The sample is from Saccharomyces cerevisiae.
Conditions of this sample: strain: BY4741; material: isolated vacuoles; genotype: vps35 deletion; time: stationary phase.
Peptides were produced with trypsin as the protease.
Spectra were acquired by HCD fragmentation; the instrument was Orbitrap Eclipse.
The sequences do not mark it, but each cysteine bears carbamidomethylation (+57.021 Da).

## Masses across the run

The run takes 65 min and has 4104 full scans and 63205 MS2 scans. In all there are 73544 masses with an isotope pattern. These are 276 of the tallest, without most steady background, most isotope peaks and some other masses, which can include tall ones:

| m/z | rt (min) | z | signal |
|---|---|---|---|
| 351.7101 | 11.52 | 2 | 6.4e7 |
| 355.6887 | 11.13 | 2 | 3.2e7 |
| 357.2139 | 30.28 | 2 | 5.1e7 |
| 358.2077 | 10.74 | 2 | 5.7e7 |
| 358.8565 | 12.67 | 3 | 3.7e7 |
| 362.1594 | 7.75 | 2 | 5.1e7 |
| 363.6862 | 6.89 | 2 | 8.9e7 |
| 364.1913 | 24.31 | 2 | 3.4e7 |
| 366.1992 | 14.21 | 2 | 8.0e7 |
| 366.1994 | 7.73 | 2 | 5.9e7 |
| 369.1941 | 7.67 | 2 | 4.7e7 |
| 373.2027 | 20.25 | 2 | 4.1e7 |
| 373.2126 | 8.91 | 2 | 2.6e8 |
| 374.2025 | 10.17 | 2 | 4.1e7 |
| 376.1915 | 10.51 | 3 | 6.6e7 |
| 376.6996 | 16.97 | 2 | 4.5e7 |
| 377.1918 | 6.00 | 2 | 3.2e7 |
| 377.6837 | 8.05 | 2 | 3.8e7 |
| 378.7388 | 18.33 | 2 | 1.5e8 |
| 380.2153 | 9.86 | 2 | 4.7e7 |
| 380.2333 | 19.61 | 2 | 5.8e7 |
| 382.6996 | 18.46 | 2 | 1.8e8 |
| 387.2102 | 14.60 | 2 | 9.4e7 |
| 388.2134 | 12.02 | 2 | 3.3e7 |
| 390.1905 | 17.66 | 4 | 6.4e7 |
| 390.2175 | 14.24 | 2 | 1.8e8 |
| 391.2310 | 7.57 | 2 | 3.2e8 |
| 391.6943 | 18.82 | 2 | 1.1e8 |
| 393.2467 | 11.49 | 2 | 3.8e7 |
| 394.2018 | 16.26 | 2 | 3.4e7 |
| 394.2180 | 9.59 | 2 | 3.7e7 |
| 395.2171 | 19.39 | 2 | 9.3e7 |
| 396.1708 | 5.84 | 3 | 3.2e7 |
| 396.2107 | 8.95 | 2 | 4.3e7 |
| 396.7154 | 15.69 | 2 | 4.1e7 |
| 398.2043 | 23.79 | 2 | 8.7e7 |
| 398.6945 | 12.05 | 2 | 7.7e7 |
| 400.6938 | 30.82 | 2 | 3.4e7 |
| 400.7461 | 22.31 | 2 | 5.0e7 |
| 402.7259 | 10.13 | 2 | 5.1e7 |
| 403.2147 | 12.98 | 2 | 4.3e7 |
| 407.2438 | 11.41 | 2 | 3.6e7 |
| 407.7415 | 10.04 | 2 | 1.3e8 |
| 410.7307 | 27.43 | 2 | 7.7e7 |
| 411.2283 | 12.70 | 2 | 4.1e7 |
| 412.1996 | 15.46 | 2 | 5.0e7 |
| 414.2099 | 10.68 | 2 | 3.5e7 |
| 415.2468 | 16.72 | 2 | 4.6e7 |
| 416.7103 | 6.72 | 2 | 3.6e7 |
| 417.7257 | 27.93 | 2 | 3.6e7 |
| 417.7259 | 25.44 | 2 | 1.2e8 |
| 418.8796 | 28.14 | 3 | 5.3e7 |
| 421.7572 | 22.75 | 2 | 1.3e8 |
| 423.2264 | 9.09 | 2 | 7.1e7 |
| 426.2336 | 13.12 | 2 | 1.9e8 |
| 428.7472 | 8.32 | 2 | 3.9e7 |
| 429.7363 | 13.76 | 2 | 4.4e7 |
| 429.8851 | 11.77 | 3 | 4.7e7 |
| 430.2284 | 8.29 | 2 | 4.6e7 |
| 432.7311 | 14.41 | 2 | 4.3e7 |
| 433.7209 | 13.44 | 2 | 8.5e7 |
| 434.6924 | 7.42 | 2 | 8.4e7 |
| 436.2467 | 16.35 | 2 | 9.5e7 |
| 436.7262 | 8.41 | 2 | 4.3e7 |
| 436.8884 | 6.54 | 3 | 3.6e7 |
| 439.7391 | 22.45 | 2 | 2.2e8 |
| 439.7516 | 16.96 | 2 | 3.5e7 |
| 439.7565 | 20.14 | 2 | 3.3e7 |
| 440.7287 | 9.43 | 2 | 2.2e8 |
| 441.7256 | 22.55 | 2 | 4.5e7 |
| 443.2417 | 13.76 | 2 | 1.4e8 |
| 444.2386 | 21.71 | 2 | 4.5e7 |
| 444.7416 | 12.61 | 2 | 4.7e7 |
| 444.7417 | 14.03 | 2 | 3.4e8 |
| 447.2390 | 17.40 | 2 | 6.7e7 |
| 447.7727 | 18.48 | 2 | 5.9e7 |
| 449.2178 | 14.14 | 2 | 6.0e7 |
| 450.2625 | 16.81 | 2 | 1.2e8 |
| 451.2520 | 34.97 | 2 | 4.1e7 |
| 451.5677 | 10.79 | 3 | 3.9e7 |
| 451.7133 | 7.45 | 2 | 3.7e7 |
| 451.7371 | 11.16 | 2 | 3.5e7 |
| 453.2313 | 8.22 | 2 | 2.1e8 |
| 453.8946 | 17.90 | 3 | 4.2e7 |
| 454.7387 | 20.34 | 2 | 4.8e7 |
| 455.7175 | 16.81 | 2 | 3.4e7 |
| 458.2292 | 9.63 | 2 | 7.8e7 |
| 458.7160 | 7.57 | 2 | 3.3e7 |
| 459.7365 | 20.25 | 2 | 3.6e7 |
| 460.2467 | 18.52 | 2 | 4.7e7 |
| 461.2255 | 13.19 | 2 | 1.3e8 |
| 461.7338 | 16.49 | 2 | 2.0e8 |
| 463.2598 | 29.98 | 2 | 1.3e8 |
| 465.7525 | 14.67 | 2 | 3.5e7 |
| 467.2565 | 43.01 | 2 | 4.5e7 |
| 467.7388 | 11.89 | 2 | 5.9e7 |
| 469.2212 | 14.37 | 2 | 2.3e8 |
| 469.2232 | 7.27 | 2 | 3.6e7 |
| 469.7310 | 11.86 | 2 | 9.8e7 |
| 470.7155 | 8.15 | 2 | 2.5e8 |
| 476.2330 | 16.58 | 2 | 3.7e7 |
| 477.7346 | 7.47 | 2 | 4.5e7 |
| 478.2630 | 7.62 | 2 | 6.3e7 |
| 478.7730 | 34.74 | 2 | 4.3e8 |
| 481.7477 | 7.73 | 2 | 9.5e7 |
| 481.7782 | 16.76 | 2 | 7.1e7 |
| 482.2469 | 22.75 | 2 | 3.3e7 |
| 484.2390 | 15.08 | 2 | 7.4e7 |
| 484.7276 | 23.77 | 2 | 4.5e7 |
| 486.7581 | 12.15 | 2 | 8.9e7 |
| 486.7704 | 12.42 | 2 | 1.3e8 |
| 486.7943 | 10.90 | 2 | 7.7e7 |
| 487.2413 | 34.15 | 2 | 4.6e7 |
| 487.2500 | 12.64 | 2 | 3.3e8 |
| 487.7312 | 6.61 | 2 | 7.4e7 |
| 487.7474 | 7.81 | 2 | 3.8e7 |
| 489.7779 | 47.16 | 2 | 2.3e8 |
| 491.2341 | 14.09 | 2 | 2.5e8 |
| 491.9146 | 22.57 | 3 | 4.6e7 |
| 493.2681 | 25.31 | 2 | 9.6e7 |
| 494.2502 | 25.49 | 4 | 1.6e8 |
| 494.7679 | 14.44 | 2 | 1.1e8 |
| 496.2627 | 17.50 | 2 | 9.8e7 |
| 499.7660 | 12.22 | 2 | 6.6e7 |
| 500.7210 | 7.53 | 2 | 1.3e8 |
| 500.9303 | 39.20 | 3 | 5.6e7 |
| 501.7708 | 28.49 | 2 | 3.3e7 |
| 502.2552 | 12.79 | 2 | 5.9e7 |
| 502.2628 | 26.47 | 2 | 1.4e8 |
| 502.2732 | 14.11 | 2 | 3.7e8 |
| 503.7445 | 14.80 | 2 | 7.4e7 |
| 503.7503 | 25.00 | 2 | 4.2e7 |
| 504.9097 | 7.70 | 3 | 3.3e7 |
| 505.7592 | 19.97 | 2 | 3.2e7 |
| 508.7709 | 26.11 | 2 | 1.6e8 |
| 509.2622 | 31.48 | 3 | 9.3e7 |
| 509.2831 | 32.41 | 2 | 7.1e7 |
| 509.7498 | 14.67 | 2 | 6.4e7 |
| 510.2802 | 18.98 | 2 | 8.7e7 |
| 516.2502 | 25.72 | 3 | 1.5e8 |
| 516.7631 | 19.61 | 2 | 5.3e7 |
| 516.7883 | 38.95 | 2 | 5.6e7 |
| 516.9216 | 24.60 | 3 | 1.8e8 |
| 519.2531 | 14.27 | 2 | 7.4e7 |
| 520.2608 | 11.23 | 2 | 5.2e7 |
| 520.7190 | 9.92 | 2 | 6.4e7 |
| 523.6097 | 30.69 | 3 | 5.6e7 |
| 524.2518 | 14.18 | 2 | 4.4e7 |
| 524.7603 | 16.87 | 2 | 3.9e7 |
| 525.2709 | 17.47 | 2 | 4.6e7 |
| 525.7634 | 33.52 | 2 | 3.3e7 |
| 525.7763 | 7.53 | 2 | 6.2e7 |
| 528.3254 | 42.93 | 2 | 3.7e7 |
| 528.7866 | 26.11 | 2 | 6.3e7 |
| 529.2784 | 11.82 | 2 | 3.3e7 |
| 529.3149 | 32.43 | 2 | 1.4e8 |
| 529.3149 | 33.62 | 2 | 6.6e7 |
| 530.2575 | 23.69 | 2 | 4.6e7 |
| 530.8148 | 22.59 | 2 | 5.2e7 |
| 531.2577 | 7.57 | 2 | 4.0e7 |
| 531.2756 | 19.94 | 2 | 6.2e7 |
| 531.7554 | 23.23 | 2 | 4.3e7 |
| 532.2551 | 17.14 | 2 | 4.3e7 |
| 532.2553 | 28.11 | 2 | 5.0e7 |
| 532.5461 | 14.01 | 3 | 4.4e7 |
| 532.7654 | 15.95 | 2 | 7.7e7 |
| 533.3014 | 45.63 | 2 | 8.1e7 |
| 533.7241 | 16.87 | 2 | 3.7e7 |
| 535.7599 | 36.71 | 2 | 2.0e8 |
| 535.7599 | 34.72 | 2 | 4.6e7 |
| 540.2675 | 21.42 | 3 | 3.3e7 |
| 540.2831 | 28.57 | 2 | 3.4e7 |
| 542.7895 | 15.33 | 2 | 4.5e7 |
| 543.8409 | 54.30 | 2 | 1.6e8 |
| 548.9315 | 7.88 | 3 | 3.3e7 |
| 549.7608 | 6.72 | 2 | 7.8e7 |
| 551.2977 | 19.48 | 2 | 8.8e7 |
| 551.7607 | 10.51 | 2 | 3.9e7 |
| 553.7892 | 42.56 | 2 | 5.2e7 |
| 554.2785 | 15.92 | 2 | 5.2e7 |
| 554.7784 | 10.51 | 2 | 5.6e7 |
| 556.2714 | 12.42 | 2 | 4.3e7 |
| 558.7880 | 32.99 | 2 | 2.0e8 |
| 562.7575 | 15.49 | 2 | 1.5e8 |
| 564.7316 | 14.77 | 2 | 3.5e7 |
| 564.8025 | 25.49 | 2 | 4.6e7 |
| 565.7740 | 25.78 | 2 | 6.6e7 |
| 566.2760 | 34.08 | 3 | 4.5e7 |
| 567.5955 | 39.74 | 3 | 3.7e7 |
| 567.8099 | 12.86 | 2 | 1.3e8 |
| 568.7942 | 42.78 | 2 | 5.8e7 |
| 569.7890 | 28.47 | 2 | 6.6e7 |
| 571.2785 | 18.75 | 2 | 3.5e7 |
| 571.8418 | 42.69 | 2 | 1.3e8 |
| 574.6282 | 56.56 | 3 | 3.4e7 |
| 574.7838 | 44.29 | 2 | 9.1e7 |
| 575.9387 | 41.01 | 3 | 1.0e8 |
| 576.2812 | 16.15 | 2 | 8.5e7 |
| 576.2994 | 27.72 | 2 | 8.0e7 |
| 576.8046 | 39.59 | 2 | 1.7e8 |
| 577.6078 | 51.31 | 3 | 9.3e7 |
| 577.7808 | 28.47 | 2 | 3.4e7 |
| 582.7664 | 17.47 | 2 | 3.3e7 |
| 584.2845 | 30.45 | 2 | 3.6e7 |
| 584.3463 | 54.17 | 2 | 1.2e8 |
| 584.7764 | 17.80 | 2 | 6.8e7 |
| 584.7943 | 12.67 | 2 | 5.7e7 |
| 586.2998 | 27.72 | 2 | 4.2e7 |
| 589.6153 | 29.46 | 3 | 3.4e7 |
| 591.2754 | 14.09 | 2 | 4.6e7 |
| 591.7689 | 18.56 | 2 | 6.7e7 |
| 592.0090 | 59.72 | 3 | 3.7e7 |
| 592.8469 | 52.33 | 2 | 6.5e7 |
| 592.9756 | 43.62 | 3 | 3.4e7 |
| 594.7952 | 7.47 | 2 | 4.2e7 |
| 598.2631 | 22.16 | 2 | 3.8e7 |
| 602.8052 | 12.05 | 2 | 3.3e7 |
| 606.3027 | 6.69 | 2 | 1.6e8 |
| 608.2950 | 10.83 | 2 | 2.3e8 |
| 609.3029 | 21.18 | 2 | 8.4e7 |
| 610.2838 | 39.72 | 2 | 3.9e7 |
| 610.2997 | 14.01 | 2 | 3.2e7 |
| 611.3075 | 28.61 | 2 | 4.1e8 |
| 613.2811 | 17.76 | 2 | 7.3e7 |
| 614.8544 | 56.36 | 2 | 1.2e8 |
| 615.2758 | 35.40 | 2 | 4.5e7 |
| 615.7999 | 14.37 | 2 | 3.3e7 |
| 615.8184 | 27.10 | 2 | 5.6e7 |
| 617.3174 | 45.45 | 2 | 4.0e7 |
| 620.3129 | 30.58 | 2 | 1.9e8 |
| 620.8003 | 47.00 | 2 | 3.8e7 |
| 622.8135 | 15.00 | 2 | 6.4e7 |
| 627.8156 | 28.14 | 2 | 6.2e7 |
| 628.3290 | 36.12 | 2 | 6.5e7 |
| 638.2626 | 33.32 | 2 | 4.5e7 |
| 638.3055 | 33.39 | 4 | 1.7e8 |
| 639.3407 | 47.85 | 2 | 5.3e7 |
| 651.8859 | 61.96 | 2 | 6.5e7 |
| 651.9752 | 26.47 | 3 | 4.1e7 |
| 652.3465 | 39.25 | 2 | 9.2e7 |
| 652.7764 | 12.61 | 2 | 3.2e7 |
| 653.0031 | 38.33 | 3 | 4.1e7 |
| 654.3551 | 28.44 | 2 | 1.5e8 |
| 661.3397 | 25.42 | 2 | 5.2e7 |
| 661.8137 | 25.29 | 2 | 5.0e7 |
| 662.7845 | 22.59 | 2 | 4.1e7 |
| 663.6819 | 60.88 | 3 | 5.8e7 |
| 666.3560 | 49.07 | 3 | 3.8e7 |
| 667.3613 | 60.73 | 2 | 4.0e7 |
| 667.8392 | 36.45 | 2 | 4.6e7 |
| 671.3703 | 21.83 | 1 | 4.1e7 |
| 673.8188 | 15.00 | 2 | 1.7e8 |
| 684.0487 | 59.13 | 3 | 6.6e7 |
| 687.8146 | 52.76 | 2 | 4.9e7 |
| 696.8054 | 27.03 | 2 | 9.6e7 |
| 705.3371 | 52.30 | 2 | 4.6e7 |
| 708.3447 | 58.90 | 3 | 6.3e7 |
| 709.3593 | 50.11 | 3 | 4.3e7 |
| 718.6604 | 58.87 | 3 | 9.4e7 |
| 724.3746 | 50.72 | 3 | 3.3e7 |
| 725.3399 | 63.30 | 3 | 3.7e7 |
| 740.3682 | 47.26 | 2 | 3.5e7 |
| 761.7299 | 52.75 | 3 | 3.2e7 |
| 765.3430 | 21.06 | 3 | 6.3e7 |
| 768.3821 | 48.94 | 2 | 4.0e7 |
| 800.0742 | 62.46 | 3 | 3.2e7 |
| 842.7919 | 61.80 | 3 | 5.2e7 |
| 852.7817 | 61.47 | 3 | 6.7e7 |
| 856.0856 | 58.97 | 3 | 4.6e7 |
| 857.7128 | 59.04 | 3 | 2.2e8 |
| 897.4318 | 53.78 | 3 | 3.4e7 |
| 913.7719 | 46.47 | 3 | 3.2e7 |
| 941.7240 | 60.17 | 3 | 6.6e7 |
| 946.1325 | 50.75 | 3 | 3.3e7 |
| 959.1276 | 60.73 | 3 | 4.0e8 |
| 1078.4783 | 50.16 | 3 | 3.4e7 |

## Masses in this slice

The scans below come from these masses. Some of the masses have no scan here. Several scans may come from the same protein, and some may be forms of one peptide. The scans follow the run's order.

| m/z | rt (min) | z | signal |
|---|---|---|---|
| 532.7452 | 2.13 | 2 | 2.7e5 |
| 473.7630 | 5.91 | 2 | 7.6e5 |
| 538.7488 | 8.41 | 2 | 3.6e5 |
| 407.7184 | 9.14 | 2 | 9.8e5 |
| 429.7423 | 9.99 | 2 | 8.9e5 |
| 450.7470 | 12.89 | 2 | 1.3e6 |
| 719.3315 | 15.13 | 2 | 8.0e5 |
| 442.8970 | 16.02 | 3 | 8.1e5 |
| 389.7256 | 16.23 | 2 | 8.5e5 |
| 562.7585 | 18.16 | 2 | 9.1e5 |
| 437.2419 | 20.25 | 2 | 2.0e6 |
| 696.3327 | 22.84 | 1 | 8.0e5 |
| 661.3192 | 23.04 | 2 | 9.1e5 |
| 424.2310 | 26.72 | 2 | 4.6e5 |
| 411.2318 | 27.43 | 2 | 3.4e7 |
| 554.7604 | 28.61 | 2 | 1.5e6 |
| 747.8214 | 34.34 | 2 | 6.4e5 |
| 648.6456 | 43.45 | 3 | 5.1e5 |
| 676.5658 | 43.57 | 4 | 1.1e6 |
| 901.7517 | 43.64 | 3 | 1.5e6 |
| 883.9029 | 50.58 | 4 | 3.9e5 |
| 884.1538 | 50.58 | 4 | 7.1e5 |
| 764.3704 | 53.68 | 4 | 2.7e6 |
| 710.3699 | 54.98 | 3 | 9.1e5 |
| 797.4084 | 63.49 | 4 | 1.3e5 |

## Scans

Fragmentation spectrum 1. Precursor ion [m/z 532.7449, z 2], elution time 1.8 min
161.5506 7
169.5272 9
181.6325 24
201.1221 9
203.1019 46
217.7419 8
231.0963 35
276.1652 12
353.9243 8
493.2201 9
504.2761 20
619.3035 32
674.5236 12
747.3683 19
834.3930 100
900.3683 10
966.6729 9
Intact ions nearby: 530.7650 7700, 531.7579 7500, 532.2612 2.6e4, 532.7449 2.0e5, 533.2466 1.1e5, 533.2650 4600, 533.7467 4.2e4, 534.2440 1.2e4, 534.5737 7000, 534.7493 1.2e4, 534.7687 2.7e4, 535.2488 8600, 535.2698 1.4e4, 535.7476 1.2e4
What it could be:
1) TESQDVETR: very high, 99%
Peak assignments: 276.1652 [y2 +TR] | 504.2761 [y4 +VE] | 619.3035 [y5 +D] | 747.3683 [y6 +Q] | 834.3930 [y7 +S] | 231.0963 [b2 +TE] | 203.1019 [a2]

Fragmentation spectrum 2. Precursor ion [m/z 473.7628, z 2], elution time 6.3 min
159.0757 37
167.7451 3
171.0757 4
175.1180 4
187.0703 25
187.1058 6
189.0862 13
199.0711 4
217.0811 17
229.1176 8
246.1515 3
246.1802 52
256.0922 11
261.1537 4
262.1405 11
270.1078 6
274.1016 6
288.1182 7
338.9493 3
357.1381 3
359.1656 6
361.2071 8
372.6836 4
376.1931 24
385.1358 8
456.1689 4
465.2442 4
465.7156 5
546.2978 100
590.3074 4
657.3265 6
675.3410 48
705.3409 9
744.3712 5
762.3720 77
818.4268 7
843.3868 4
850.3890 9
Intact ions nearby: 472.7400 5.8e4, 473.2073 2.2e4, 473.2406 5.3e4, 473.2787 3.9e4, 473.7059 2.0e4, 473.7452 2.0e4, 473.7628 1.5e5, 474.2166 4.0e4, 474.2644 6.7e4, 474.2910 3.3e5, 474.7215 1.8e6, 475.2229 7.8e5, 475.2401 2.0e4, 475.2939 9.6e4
What it could be: no reliable match

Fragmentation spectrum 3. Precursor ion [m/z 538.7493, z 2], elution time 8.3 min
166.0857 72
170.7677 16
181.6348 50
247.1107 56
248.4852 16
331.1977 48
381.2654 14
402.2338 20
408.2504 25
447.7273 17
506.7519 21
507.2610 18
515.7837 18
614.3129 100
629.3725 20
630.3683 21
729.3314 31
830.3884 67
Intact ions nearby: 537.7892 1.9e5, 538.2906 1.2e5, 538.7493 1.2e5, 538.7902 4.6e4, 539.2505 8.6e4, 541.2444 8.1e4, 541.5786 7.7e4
What it could be:
1) VM[Oxidation]TDPDAPSK: very high, 99%
Peak assignments: 331.1977 [y3 +PSK] | 402.2338 [y4 +A] | 614.3129 [y6 +PD] | 830.3884 [y8 +TD] | 247.1107 [b2 +VM[Oxidation]] | 506.7519 [parent-CH4SO++]

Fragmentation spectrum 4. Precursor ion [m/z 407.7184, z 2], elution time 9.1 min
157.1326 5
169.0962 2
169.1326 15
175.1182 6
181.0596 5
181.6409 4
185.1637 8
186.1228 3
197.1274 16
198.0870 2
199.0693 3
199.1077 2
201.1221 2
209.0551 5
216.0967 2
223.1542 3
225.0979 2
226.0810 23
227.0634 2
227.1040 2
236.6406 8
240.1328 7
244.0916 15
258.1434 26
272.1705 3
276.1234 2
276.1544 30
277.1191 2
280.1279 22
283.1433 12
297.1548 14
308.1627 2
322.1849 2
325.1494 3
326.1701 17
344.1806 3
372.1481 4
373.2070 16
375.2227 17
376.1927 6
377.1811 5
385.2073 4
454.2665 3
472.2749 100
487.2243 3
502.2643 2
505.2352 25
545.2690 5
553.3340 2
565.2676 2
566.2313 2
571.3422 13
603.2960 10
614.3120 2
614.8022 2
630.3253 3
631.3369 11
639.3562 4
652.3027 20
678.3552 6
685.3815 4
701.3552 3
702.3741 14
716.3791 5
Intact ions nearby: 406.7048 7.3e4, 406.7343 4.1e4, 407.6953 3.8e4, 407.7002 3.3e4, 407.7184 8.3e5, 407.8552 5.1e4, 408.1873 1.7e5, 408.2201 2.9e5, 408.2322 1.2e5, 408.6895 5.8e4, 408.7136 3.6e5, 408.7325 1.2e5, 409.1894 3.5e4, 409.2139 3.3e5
What it could be:
1) ENVPVEK: very high, 99%
Peak assignments: 276.1544 [y2 +EK] | 375.2227 [y3 +V] | 472.2749 [y4 +P] | 236.6406 [y4++] | 571.3422 [y5 +V] | 685.3815 [y6 +N] | 244.0916 [b2 +EN] | 258.1434 [y2-H2O] | 454.2665 [y4-H2O] | 553.3340 [y5-H2O] | 226.0810 [b2-H2O] | 227.0634 [b2-NH3] | 325.1494 [b3-H2O] | 216.0967 [a2] | 169.1326 [VP-CO internal] | 197.1274 [VP internal] | 326.1701 [PVE internal]

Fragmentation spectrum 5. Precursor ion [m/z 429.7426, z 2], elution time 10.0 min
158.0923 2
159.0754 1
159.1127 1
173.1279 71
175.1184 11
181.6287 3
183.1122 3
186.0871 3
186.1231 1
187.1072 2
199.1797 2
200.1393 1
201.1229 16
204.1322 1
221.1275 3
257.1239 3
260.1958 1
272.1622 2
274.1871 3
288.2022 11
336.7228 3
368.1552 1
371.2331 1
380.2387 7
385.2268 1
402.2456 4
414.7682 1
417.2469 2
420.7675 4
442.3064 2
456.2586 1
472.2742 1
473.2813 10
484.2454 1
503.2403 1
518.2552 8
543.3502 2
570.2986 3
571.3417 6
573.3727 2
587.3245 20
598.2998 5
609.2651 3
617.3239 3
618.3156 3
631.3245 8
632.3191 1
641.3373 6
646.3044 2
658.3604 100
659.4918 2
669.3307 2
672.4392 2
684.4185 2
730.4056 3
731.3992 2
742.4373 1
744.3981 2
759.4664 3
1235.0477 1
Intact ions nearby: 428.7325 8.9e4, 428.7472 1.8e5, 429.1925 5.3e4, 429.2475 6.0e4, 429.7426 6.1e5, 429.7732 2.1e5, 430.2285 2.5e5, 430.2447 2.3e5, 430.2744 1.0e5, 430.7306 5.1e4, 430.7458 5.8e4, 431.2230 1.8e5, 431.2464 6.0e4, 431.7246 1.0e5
What it could be:
1) SIANAQVR: very high, 99%
Peak assignments: 175.1184 [y1 +R] | 274.1871 [y2 +V] | 402.2456 [y3 +Q] | 473.2813 [y4 +A] | 587.3245 [y5 +N] | 658.3604 [y6 +A] | 201.1229 [b2 +SI] | 272.1622 [b3 +A] | 158.0923 [y1-NH3] | 456.2586 [y4-NH3] | 570.2986 [y5-NH3] | 641.3373 [y6-NH3] | 183.1122 [b2-H2O] | 173.1279 [a2] | 186.0871 [AN internal] | 257.1239 [ANA internal]

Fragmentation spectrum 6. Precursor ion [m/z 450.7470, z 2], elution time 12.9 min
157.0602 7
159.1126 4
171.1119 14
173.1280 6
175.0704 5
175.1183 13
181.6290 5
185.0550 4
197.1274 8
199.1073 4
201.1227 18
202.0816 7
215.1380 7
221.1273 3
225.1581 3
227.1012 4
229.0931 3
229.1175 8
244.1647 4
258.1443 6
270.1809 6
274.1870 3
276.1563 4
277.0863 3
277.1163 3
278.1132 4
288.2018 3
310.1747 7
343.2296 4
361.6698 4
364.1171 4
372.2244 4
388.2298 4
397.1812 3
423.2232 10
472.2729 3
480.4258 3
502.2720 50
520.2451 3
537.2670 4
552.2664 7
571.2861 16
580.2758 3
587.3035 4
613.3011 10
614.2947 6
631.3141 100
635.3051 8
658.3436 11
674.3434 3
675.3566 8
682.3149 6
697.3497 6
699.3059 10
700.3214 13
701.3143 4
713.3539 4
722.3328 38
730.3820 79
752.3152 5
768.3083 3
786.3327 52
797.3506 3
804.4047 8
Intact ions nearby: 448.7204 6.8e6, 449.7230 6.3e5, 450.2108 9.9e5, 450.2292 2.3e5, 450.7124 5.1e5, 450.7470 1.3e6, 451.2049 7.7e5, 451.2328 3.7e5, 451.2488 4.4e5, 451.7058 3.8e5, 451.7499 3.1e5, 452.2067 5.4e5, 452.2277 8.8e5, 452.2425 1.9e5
What it could be:
1) GLVENNVR: very high, 99%
Peak assignments: 175.1183 [y1 +R] | 274.1870 [y2 +V] | 388.2298 [y3 +N] | 502.2720 [y4 +N] | 631.3141 [y5 +E] | 730.3820 [y6 +V] | 171.1119 [b2 +GL] | 270.1809 [b3 +V] | 613.3011 [y5-H2O] | 713.3539 [y6-NH3] | 201.1227 [VE-CO internal] | 229.0931 [NN internal] | 229.1175 [VE internal]

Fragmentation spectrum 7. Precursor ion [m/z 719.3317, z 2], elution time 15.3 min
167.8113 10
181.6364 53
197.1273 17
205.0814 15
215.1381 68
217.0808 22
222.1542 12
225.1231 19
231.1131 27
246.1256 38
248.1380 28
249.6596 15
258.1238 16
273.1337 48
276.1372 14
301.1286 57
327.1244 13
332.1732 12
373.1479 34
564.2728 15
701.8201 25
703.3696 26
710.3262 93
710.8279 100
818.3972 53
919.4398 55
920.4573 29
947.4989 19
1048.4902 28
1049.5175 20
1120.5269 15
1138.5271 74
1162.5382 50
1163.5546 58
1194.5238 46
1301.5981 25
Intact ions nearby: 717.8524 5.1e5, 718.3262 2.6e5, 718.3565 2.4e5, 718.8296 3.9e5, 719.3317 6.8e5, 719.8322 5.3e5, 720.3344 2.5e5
What it could be:
1) QFNETDNQNSLK: high, 90%
Peak assignments: 703.3696 [y6] | 818.3972 [y7 +D] | 919.4398 [y8 +T] | 1048.4902 [y9 +E] | 1162.5382 [y10 +N] | 276.1372 [b2 +QF] | 258.1238 [b2-H2O] | 373.1479 [b3-NH3] | 248.1380 [a2] | 710.3262 [parent-H2O++] | 710.8279 [parent-NH3++]

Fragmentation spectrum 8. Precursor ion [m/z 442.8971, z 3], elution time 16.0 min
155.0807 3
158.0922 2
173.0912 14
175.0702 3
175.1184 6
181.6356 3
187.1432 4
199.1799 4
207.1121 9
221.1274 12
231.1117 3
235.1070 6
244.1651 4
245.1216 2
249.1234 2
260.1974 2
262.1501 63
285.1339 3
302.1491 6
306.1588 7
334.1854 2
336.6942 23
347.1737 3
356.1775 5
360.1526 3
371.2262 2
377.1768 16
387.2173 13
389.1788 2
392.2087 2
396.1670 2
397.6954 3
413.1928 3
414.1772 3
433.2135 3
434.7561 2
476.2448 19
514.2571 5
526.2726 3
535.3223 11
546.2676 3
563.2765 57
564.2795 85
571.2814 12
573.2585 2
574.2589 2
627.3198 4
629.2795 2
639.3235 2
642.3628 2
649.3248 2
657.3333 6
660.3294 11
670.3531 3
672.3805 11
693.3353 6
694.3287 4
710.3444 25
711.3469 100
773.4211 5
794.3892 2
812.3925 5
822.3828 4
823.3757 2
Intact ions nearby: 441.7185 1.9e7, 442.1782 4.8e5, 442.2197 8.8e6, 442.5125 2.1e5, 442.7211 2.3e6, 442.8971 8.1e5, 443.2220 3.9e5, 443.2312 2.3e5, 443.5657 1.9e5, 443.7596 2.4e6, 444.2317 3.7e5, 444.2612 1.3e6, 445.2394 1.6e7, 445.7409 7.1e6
What it could be:
1) RIEDGVEFHPK: low, 40%
2) other: low, 60%
Peak assignments: 244.1651 [y2 +PK] | 657.3333 [y5 +EFH] | 514.2571 [b4] | 571.2814 [b5 +G] | 670.3531 [b6 +V] | 639.3235 [y5-H2O] | 249.1234 [b4-NH3++]
Likely also present: ATFSVDSR (2+), giving 173.0912 [b2] | 175.1184 [y1] | 262.1501 [y2] | 377.1768 [y3] | 476.2448 [y4] | 563.2765 [y5] | 710.3444 [y6]

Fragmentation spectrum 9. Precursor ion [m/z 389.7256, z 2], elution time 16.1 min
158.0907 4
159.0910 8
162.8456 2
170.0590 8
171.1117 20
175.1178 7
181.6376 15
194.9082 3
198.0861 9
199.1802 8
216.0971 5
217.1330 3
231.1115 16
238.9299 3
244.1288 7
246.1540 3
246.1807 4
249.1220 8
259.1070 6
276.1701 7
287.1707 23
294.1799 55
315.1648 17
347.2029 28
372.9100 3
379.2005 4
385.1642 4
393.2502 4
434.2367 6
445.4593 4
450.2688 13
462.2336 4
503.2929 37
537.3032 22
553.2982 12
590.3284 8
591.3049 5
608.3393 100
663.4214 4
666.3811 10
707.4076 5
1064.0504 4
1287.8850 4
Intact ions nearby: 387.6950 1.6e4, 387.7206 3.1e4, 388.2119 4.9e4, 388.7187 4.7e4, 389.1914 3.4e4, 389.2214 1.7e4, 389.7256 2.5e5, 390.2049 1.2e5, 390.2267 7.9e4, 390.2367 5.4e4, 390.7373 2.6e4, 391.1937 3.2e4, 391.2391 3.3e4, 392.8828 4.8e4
What it could be:
1) AVASGVFK: very high, 99%
Peak assignments: 294.1799 [y2 +FK] | 393.2502 [y3 +V] | 450.2688 [y4 +G] | 537.3032 [y5 +S] | 608.3393 [y6 +A] | 707.4076 [y7 +V] | 171.1117 [b2 +AV] | 276.1701 [y2-H2O] | 590.3284 [y6-H2O] | 591.3049 [y6-NH3] | 198.0861 [ASG-H2O internal] | 216.0971 [ASG internal] | 244.1288 [SGV internal] | 315.1648 [VASG internal]

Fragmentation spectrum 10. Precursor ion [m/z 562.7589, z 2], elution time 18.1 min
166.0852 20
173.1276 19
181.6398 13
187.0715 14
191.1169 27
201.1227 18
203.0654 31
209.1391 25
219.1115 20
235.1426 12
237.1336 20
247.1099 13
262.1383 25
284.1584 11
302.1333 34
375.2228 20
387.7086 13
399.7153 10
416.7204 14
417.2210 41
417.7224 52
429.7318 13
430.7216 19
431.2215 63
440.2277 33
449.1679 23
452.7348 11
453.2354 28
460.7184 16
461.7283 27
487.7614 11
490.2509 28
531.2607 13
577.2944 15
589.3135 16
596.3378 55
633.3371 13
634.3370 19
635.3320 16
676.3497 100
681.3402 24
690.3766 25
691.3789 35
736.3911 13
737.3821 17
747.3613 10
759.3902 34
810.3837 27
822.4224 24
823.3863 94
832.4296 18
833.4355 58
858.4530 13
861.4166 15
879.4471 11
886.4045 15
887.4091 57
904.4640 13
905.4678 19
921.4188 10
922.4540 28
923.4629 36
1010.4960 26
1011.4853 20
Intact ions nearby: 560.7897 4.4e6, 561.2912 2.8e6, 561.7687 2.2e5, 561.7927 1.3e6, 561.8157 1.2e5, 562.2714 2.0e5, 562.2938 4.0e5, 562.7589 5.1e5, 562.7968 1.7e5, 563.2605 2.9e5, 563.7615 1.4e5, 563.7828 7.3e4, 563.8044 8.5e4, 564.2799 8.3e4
What it could be:
1) SDVM[Oxidation]SVDIDK: very high, 99%
Peak assignments: 262.1383 [y2 +DK] | 375.2228 [y3 +I] | 490.2509 [y4 +D] | 589.3135 [y5 +V] | 676.3497 [y6 +S] | 823.3863 [y7 +M[Oxidation]] | 922.4540 [y8 +V] | 461.7283 [y8++] | 203.0654 [b2 +SD] | 302.1333 [b3 +V] | 449.1679 [b4 +M[Oxidation]] | 759.3902 [y7-CH4SO] | 858.4530 [y8-CH4SO] | 429.7318 [y8-CH4SO++]

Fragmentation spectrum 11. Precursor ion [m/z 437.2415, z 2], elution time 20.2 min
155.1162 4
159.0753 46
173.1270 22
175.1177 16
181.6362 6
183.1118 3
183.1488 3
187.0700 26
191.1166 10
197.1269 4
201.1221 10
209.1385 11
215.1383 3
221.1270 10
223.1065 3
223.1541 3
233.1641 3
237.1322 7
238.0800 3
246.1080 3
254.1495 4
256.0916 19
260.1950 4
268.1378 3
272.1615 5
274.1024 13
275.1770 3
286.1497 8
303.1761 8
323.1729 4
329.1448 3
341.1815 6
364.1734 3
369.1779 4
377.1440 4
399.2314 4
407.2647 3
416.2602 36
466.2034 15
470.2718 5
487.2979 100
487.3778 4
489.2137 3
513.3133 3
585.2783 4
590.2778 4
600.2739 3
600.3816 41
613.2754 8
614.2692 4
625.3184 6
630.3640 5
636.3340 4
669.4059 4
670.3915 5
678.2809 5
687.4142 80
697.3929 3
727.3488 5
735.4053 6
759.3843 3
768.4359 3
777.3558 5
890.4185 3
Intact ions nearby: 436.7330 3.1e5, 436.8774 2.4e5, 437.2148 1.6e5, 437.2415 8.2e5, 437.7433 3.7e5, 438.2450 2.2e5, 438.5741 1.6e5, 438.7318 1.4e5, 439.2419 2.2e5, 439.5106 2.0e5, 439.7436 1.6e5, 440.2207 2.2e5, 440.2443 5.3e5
What it could be:
1) DASLALQR: very high, 99%
Peak assignments: 175.1177 [y1 +R] | 303.1761 [y2 +Q] | 416.2602 [y3 +L] | 487.2979 [y4 +A] | 600.3816 [y5 +L] | 687.4142 [y6 +S] | 187.0700 [b2 +DA] | 274.1024 [b3 +S] | 286.1497 [y2-NH3] | 399.2314 [y3-NH3] | 470.2718 [y4-NH3] | 669.4059 [y6-H2O] | 670.3915 [y6-NH3] | 256.0916 [b3-H2O] | 369.1779 [b4-H2O] | 159.0753 [a2] | 246.1080 [a3] | 173.1270 [SL-CO internal] | 183.1118 [SL-H2O internal] | 201.1221 [SL internal] | 254.1495 [ASL-H2O internal] | 272.1615 [ASL internal]

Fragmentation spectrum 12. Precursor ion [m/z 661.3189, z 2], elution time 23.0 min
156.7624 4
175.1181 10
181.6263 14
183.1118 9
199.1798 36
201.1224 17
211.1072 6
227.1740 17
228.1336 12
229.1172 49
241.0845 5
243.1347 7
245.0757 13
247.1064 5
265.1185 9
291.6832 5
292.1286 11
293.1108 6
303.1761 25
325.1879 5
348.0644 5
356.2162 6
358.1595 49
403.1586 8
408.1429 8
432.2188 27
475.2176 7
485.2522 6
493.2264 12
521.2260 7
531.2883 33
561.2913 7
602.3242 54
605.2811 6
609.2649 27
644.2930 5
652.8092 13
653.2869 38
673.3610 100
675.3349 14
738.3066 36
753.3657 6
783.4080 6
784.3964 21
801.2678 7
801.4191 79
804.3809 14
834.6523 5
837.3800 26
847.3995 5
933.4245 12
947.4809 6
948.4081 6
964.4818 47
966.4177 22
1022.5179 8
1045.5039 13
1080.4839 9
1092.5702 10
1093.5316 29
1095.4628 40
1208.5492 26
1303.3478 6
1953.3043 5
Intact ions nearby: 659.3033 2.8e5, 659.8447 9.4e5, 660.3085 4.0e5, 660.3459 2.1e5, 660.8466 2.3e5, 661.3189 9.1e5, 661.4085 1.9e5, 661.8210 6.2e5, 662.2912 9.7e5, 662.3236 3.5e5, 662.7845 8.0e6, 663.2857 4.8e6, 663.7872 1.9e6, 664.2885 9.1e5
What it could be:
1) LDEYQAAVEQR: very high, 99%
Peak assignments: 175.1181 [y1 +R] | 303.1761 [y2 +Q] | 432.2188 [y3 +E] | 531.2883 [y4 +V] | 602.3242 [y5 +A] | 673.3610 [y6 +A] | 801.4191 [y7 +Q] | 964.4818 [y8 +Y] | 1093.5316 [y9 +E] | 1208.5492 [y10 +D] | 229.1172 [b2 +LD] | 358.1595 [b3 +E] | 521.2260 [b4 +Y] | 783.4080 [y7-H2O] | 784.3964 [y7-NH3] | 211.1072 [b2-H2O] | 201.1224 [a2] | 493.2264 [a4] | 652.8092 [parent-NH3++] | 245.0757 [DE internal] | 265.1185 [EY-CO internal] | 292.1286 [YQ internal] | 293.1108 [EY internal]

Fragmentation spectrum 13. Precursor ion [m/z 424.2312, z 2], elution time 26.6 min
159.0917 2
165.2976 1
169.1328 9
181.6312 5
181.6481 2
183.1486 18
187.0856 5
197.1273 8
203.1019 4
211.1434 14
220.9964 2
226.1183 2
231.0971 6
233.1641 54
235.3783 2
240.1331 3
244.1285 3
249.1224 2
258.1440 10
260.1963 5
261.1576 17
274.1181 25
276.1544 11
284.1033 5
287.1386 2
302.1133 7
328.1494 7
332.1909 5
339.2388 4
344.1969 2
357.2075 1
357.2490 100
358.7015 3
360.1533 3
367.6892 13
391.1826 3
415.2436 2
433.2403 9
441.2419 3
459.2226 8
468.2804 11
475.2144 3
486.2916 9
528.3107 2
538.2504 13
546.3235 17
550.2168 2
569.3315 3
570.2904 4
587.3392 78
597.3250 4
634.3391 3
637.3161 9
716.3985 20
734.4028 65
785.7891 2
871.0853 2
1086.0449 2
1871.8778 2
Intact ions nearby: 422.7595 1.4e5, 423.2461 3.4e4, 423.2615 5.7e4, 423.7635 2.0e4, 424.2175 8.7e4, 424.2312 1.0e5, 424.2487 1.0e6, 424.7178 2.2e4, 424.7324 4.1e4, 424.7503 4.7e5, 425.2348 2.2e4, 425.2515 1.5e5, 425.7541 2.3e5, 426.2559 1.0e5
What it could be:
1) LPVFDEK: high, 90%
Peak assignments: 276.1544 [y2 +EK] | 391.1826 [y3 +D] | 538.2504 [y4 +F] | 637.3161 [y5 +V] | 367.6892 [y6++ +P] | 211.1434 [b2 +LP] | 258.1440 [y2-H2O] | 183.1486 [a2]

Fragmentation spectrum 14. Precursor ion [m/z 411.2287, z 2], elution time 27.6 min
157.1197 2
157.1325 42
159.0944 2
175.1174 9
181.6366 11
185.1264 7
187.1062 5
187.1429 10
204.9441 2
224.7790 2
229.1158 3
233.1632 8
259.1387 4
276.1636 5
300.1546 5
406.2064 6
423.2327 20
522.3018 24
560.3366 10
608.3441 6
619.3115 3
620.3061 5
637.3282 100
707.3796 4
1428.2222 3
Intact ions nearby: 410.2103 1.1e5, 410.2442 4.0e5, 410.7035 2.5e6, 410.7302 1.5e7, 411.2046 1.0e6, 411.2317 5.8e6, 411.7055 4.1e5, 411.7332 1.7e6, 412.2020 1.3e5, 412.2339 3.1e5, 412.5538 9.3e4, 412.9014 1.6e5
What it could be:
1) AIDVFTR: very high, 99%
Peak assignments: 175.1174 [y1 +R] | 276.1636 [y2 +T] | 423.2327 [y3 +F] | 522.3018 [y4 +V] | 637.3282 [y5 +D] | 185.1264 [b2 +AI] | 300.1546 [b3 +D] | 259.1387 [y2-NH3] | 406.2064 [y3-NH3] | 619.3115 [y5-H2O] | 620.3061 [y5-NH3] | 157.1325 [a2] | 229.1158 [ID internal]

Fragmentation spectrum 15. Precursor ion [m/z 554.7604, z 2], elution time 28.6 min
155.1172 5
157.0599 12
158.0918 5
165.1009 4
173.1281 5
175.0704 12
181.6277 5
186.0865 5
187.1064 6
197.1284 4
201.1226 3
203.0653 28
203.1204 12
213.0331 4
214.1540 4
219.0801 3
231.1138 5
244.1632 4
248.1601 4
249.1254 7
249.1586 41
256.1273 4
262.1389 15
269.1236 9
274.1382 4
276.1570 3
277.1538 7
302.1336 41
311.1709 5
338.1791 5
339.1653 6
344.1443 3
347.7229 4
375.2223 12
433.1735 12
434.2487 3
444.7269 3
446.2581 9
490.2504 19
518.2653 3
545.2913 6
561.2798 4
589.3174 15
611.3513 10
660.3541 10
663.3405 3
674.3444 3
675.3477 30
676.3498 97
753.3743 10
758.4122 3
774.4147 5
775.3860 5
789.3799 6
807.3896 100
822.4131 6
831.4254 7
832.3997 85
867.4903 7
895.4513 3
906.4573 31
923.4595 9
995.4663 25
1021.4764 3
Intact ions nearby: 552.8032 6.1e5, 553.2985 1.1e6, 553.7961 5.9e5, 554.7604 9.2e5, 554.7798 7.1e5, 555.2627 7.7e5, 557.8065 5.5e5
Relative to scan 10, the neutral mass is about 16.00 Da lighter. Recurring here: that scan's b2, b3, y2, y3, y4, y5 and y6. Moved by the same mass: that scan's b4 to 433.1735, y7 to 807.3896, y8 to 906.4573.
What it could be:
1) SDVMSVDIDK: very high, 99%
Peak assignments: 262.1389 [y2 +DK] | 375.2223 [y3 +I] | 490.2504 [y4 +D] | 589.3174 [y5 +V] | 676.3498 [y6 +S] | 807.3896 [y7 +M] | 906.4573 [y8 +V] | 1021.4764 [y9 +D] | 203.0653 [b2 +SD] | 302.1336 [b3 +V] | 433.1735 [b4 +M] | 789.3799 [y7-H2O] | 444.7269 [y8-H2O++] | 175.0704 [a2] | 274.1382 [a3] | 187.1064 [SV internal] | 203.1204 [VM-CO internal] | 219.0801 [MS internal] | 231.1138 [VM internal] | 344.1443 [DID internal]

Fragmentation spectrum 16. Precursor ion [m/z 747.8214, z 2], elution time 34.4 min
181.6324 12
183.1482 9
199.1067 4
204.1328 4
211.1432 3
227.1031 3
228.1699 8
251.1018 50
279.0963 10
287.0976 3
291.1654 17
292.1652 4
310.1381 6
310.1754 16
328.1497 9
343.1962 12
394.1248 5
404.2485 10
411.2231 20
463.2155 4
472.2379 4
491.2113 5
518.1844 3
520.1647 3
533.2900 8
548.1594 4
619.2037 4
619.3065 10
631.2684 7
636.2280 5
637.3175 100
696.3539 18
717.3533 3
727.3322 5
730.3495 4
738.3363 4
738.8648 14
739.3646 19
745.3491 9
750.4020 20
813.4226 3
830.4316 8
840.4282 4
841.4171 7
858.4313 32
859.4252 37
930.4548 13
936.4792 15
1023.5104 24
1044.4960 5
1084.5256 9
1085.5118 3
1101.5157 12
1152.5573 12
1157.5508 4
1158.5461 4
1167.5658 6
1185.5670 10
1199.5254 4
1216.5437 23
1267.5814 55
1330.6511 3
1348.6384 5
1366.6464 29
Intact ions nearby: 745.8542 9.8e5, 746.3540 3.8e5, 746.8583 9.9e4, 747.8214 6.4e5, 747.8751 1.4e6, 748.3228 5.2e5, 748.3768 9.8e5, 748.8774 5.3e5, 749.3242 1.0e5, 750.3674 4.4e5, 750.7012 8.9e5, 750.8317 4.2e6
What it could be:
1) DYDGNAYYEISGK: very high, 99%
Peak assignments: 204.1328 [y2 +GK] | 291.1654 [y3 +S] | 404.2485 [y4 +I] | 533.2900 [y5 +E] | 696.3539 [y6 +Y] | 930.4548 [y8 +AY] | 1044.4960 [y9 +N] | 1101.5157 [y10 +G] | 1216.5437 [y11 +D] | 279.0963 [b2 +DY] | 394.1248 [b3 +D] | 636.2280 [b6 +GNA] | 1199.5254 [y11-NH3] | 548.1594 [b5-NH3] | 619.2037 [b6-NH3] | 251.1018 [a2] | 287.0976 [DGN internal]
Likely also present: KVDESWLPETYK (2+), giving 228.1699 [b2] | 310.1754 [y2] | 343.1962 [b3] | 411.2231 [y3] | 472.2379 [b4] | 637.3175 [y5] | 745.3491 [b6] | 750.4020 [y6] | 858.4313 [b7] | 936.4792 [y7] | 1023.5104 [y8] | 1084.5256 [b9] | 1152.5573 [y9] | 1185.5670 [b10] | 1267.5814 [y10] | 1348.6384 [b11] | 1366.6464 [y11]

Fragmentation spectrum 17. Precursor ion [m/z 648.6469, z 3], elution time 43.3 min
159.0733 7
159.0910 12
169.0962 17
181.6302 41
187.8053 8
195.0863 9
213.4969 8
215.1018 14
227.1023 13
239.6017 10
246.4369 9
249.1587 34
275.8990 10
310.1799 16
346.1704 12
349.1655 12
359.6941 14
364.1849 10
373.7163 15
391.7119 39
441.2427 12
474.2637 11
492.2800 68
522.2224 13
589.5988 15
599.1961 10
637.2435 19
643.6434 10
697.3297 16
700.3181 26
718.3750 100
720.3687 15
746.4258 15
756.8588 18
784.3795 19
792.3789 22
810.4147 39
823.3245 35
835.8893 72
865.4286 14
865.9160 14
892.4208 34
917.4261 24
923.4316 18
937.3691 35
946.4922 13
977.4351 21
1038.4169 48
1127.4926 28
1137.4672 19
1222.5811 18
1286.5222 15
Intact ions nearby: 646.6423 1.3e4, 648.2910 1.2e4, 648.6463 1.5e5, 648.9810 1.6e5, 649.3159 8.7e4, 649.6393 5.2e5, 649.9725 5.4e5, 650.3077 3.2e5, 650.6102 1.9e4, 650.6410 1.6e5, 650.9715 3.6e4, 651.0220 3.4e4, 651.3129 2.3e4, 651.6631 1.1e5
What it could be:
1) VDYESKFEEVPEPFTK: high, 90%
Peak assignments: 492.2800 [y4] | 718.3750 [y6 +PE] | 359.6941 [y6++] | 946.4922 [y8 +EV] | 1222.5811 [y10 +FE] | 865.4286 [y14++] | 215.1018 [b2 +VD] | 1127.4926 [b9] | 474.2637 [y4-H2O]

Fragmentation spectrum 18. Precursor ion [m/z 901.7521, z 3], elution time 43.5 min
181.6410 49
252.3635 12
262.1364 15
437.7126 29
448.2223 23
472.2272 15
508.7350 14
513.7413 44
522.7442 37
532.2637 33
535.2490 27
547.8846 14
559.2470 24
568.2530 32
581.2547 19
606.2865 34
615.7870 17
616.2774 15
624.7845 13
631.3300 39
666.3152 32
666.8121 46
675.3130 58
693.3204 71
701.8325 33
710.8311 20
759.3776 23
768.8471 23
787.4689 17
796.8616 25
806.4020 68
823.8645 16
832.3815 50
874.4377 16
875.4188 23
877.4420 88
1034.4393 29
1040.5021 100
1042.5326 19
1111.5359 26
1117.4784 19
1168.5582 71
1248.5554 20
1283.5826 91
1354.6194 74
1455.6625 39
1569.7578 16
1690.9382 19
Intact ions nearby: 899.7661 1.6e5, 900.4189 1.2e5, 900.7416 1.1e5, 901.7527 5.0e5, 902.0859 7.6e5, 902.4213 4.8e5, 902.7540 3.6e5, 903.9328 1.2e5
What it could be:
1) GHSHIVQDCTLTADGAYALSASWDK: very high, 99%
Peak assignments: 262.1364 [y2 +DK] | 448.2223 [y3 +W] | 535.2490 [y4 +S] | 606.2865 [y5 +A] | 693.3204 [y6 +S] | 806.4020 [y7 +L] | 877.4420 [y8 +A] | 1040.5021 [y9 +Y] | 1111.5359 [y10 +A] | 1168.5582 [y11 +G] | 1283.5826 [y12 +D] | 1354.6194 [y13 +A] | 1455.6625 [y14 +T] | 532.2637 [b5] | 631.3300 [b6 +V] | 759.3776 [b7 +Q] | 437.7126 [b8++ +D] | 1034.4393 [b9 +C] | 568.2530 [b10++ +T] | 1248.5554 [b11 +L] | 624.7845 [b11++] | 675.3130 [b12++ +T] | 710.8311 [b13++ +A] | 796.8616 [b15++ +DG] | 832.3815 [b16++ +A] | 1117.4784 [b10-H2O] | 559.2470 [b10-H2O++] | 615.7870 [b11-H2O++] | 616.2774 [b11-NH3++] | 666.3152 [b12-H2O++] | 666.8121 [b12-NH3++] | 701.8325 [b13-H2O++] | 823.8645 [b16-NH3++]

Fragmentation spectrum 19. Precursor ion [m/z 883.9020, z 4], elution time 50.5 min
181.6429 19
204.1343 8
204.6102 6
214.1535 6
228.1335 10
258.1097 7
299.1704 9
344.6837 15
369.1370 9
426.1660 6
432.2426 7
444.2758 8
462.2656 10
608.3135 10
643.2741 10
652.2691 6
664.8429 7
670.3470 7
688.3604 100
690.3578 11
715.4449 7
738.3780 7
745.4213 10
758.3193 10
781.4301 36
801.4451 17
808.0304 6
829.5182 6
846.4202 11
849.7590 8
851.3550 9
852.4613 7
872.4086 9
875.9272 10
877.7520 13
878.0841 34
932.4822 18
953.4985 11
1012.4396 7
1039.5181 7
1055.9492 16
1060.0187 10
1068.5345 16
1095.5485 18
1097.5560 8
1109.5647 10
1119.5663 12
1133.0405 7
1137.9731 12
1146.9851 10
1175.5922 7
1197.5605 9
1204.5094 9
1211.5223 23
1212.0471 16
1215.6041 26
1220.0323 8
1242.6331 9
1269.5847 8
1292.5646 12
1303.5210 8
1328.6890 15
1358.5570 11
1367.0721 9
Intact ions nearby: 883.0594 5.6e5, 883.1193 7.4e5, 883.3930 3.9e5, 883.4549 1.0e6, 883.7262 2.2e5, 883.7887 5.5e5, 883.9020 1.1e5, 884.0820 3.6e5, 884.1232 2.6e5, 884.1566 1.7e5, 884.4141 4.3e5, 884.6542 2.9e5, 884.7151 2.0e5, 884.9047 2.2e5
What it could be:
1) QQAYYISEQTSHHPPECAYFYMIPESSIR: high, 90%
Peak assignments: 462.2656 [y4] | 688.3604 [y6 +PE] | 344.6837 [y6++] | 801.4451 [y7 +I] | 932.4822 [y8 +M] | 1095.5485 [y9 +Y] | 808.0304 [y20+++] | 670.3470 [y6-H2O] | 1055.9492 [b18-NH3++]
Likely also present: QEQGEGETFDTVIFDTAPTGHTLR (3+), giving 258.1097 [b2] | 781.4301 [y7] | 852.4613 [y8] | 1068.5345 [y10] | 1215.6041 [y11] | 1328.6890 [y12]

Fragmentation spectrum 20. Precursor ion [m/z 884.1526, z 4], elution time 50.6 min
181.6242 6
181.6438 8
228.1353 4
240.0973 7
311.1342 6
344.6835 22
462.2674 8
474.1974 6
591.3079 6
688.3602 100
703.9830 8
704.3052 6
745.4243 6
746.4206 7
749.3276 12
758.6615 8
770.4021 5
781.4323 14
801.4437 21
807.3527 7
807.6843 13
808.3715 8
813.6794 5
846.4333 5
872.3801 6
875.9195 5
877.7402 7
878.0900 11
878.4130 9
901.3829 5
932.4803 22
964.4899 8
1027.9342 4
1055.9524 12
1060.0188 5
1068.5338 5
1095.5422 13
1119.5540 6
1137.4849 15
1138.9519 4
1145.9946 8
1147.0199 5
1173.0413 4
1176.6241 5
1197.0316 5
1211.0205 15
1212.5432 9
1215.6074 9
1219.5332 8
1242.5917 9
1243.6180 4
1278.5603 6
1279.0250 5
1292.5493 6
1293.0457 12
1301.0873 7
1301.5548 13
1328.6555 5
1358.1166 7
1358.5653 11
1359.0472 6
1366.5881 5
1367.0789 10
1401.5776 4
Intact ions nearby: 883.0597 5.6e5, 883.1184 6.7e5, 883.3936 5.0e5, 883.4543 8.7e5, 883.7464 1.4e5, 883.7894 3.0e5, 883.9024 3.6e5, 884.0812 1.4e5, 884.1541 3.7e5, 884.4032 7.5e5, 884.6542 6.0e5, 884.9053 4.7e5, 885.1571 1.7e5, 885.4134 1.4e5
What it could be:
1) QQAYYISEQTSHHPPECAYFYMIPESSIR via the M+1 peak: high, 90%
Peak assignments: 462.2674 [y4] | 591.3079 [y5 +E] | 688.3602 [y6 +P] | 344.6835 [y6++] | 801.4437 [y7 +I] | 932.4803 [y8 +M] | 1095.5422 [y9 +Y] | 1212.5432 [b10] | 1145.9946 [b19++] | 1219.5332 [b20++ +F] | 1366.5881 [b22++ +YM] | 240.0973 [b2-NH3] | 311.1342 [b3-NH3] | 474.1974 [b4-NH3] | 1055.9524 [b18-NH3++] | 1137.4849 [b19-NH3++] | 1211.0205 [b20-NH3++] | 1292.5493 [b21-NH3++] | 1293.0457 [b21-NH3++ isotope] | 1367.0789 [b22++ isotope]

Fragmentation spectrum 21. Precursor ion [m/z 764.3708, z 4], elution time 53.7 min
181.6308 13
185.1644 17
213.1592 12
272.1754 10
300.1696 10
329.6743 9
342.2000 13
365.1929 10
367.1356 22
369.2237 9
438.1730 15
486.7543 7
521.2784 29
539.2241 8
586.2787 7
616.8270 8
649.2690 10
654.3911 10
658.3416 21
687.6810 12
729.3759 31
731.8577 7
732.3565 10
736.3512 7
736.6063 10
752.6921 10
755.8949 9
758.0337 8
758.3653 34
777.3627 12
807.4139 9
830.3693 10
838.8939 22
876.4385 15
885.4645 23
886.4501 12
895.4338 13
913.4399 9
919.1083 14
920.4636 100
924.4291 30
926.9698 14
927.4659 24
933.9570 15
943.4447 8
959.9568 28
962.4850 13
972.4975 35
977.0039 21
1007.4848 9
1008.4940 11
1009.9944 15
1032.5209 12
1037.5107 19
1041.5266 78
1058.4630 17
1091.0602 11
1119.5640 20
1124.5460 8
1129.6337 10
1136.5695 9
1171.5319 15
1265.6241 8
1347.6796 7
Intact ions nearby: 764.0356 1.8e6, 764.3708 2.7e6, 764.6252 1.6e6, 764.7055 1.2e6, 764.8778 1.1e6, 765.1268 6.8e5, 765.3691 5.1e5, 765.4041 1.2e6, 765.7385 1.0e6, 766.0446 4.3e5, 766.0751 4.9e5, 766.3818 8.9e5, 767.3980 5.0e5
What it could be:
1) IWEHLQPHFTTNDGLEVIFKDEEEK: high, 90%
Peak assignments: 649.2690 [y5] | 777.3627 [y6 +K] | 924.4291 [y7 +F] | 1037.5107 [y8 +I] | 1136.5695 [y9 +V] | 1265.6241 [y10 +E] | 933.9570 [y16++] | 1007.4848 [y17++ +F] | 1124.5460 [y19++ +PH] | 919.1083 [y23+++] | 300.1696 [b2 +IW] | 807.4139 [b6] | 1041.5266 [b8 +PH] | 838.8939 [b14++] | 895.4338 [b15++ +L] | 959.9568 [b16++ +E] | 1119.5640 [y9-NH3] | 886.4501 [b7-H2O] | 272.1754 [a2] | 342.2000 [LEV internal]
Likely also present: DNHATYQLDLFSGVAHGFAAR (3+), giving 367.1356 [b3] | 438.1730 [b4] | 521.2784 [y5] | 539.2241 [b5] | 658.3416 [y6] | 729.3759 [y7] | 885.4645 [y9] | 972.4975 [y10] | 1171.5319 [b10] | 1347.6796 [y13]

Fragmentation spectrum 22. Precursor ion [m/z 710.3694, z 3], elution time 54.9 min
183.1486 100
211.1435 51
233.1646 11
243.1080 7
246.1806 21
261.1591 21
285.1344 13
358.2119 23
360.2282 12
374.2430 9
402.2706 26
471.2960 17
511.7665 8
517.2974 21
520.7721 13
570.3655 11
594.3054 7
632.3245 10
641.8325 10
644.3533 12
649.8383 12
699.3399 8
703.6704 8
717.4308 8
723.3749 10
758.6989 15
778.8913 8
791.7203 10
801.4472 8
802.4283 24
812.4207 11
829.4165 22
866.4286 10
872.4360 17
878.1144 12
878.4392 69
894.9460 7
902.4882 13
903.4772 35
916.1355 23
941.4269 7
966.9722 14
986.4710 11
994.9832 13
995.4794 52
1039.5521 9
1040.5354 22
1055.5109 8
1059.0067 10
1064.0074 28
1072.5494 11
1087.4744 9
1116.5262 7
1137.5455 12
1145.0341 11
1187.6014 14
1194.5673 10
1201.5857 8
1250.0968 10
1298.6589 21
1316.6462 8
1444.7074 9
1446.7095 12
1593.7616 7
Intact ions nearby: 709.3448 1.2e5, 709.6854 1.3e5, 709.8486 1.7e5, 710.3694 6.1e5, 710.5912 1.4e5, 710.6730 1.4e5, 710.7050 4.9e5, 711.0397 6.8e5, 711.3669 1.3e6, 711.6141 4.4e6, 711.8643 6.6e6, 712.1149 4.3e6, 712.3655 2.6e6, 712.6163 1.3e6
What it could be:
1) VTNQLQFPEFLLQAHSEK: low, 60%
2) other: low, 40%
Peak assignments: 699.3399 [y6] | 812.4207 [y7 +L] | 1298.6589 [y11] | 649.8383 [y11++] | 723.3749 [y12++ +F] | 778.8913 [y13-NH3++]

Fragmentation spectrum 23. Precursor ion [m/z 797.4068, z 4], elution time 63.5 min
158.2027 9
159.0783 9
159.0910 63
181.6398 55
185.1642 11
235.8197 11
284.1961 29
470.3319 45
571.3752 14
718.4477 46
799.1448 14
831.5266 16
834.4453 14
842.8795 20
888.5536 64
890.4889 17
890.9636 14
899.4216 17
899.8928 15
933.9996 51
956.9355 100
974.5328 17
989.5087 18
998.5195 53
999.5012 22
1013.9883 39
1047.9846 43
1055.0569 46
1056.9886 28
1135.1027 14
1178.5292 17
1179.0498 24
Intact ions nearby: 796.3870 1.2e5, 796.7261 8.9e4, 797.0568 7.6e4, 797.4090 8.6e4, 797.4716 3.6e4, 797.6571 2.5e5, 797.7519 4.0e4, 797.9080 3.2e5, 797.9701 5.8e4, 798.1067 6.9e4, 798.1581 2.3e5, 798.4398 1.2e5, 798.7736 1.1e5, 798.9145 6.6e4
What it could be:
1) DALLGDHSNFVRDDELDISWGIFTPLLK: high, 90%
Peak assignments: 470.3319 [y4] | 571.3752 [y5 +T] | 718.4477 [y6 +F] | 831.5266 [y7 +I] | 888.5536 [y8 +G] | 842.8795 [b15++] | 899.4216 [b16++ +L] | 956.9355 [b17++ +D] | 1056.9886 [b19++ +IS] | 1047.9846 [b19-H2O++] | 159.0783 [a2] | 284.1961 [LLG internal] | 159.0910 [imm. W]

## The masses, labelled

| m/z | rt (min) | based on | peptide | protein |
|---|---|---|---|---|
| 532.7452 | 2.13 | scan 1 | TESQDVETR | DPB4 |
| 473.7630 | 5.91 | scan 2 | no label | - |
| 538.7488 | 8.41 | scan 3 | VM[Oxidation]TDPDAPSK | TFS1 |
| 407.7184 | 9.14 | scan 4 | ENVPVEK | DPB4 |
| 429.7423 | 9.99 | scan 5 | SIANAQVR | ARC1 |
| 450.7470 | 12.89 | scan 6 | GLVENNVR | ADE16 |
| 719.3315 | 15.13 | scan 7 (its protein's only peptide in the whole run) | QFNETDNQNSLK | TAF13 (rests on one peptide) |
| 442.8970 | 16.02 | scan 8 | RIEDGVEFHPK (only a guess) | OSH6, if the peptide is right |
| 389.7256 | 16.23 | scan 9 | AVASGVFK | ZWF1 |
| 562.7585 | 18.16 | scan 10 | SDVM[Oxidation]SVDIDK | ASC1 |
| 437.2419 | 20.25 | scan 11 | DASLALQR | DPB4 |
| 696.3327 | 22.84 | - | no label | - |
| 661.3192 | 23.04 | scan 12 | LDEYQAAVEQR | DPB4 |
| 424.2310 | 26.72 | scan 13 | LPVFDEK | HRD1 |
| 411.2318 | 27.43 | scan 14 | AIDVFTR | HRD1 |
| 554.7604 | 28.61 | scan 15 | SDVMSVDIDK | ASC1 |
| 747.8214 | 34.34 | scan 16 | DYDGNAYYEISGK | OSH6 |
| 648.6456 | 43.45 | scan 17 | VDYESKFEEVPEPFTK | ADE16 |
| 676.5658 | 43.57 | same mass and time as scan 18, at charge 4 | GHSHIVQDCTLTADGAYALSASWDK | ASC1 |
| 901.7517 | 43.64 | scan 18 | GHSHIVQDCTLTADGAYALSASWDK | ASC1 |
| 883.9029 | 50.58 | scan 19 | QQAYYISEQTSHHPPECAYFYMIPESSIR | OSH6 |
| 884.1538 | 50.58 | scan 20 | QQAYYISEQTSHHPPECAYFYMIPESSIR via the M+1 peak | OSH6 |
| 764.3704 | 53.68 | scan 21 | IWEHLQPHFTTNDGLEVIFKDEEEK | ARC1 |
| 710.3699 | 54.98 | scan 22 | VTNQLQFPEFLLQAHSEK (uncertain) | OSH6, if the peptide is right |
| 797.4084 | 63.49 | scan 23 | DALLGDHSNFVRDDELDISWGIFTPLLK | ZWF1 |

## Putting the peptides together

- Scans 1, 4, 11 and 12: 4 peptides of DNA polymerase epsilon subunit D (DPB4, Q04603). These scans cover residues 58-65, 115-125, 148-154 and 181-189 of its 196 residues.
- Scans 5 and 21: 2 peptides of tRNA-aminoacylation cofactor ARC1 (ARC1, P46672). These scans cover residues 326-350 and 369-376 of its 376 residues.
- Scans 6 and 17: 2 peptides of Bifunctional purine biosynthesis protein ADE16 (ADE16, P54113). These scans cover residues 24-31 and 505-520 of its 591 residues.
- Scans 9 and 23: 2 peptides of Glucose-6-phosphate 1-dehydrogenase (ZWF1, P11412). These scans cover residues 358-365 and 425-452 of its 505 residues.
- Scans 10, 15 and 18: 2 peptides of Small ribosomal subunit protein RACK1 (ASC1, P38011). These scans cover residues 63-87 and 108-117 of its 319 residues.
- Scans 13 and 14: 2 peptides of ERAD-associated E3 ubiquitin-protein ligase HRD1 (HRD1, Q08109). These scans cover residues 273-279 and 401-407 of its 551 residues.
- Scans 16, 19 and 20: 2 peptides of Oxysterol-binding protein homolog 6 (OSH6, Q02201). These scans cover residues 146-174 and 272-284 of its 448 residues. Scans 8 and 22 may belong here too.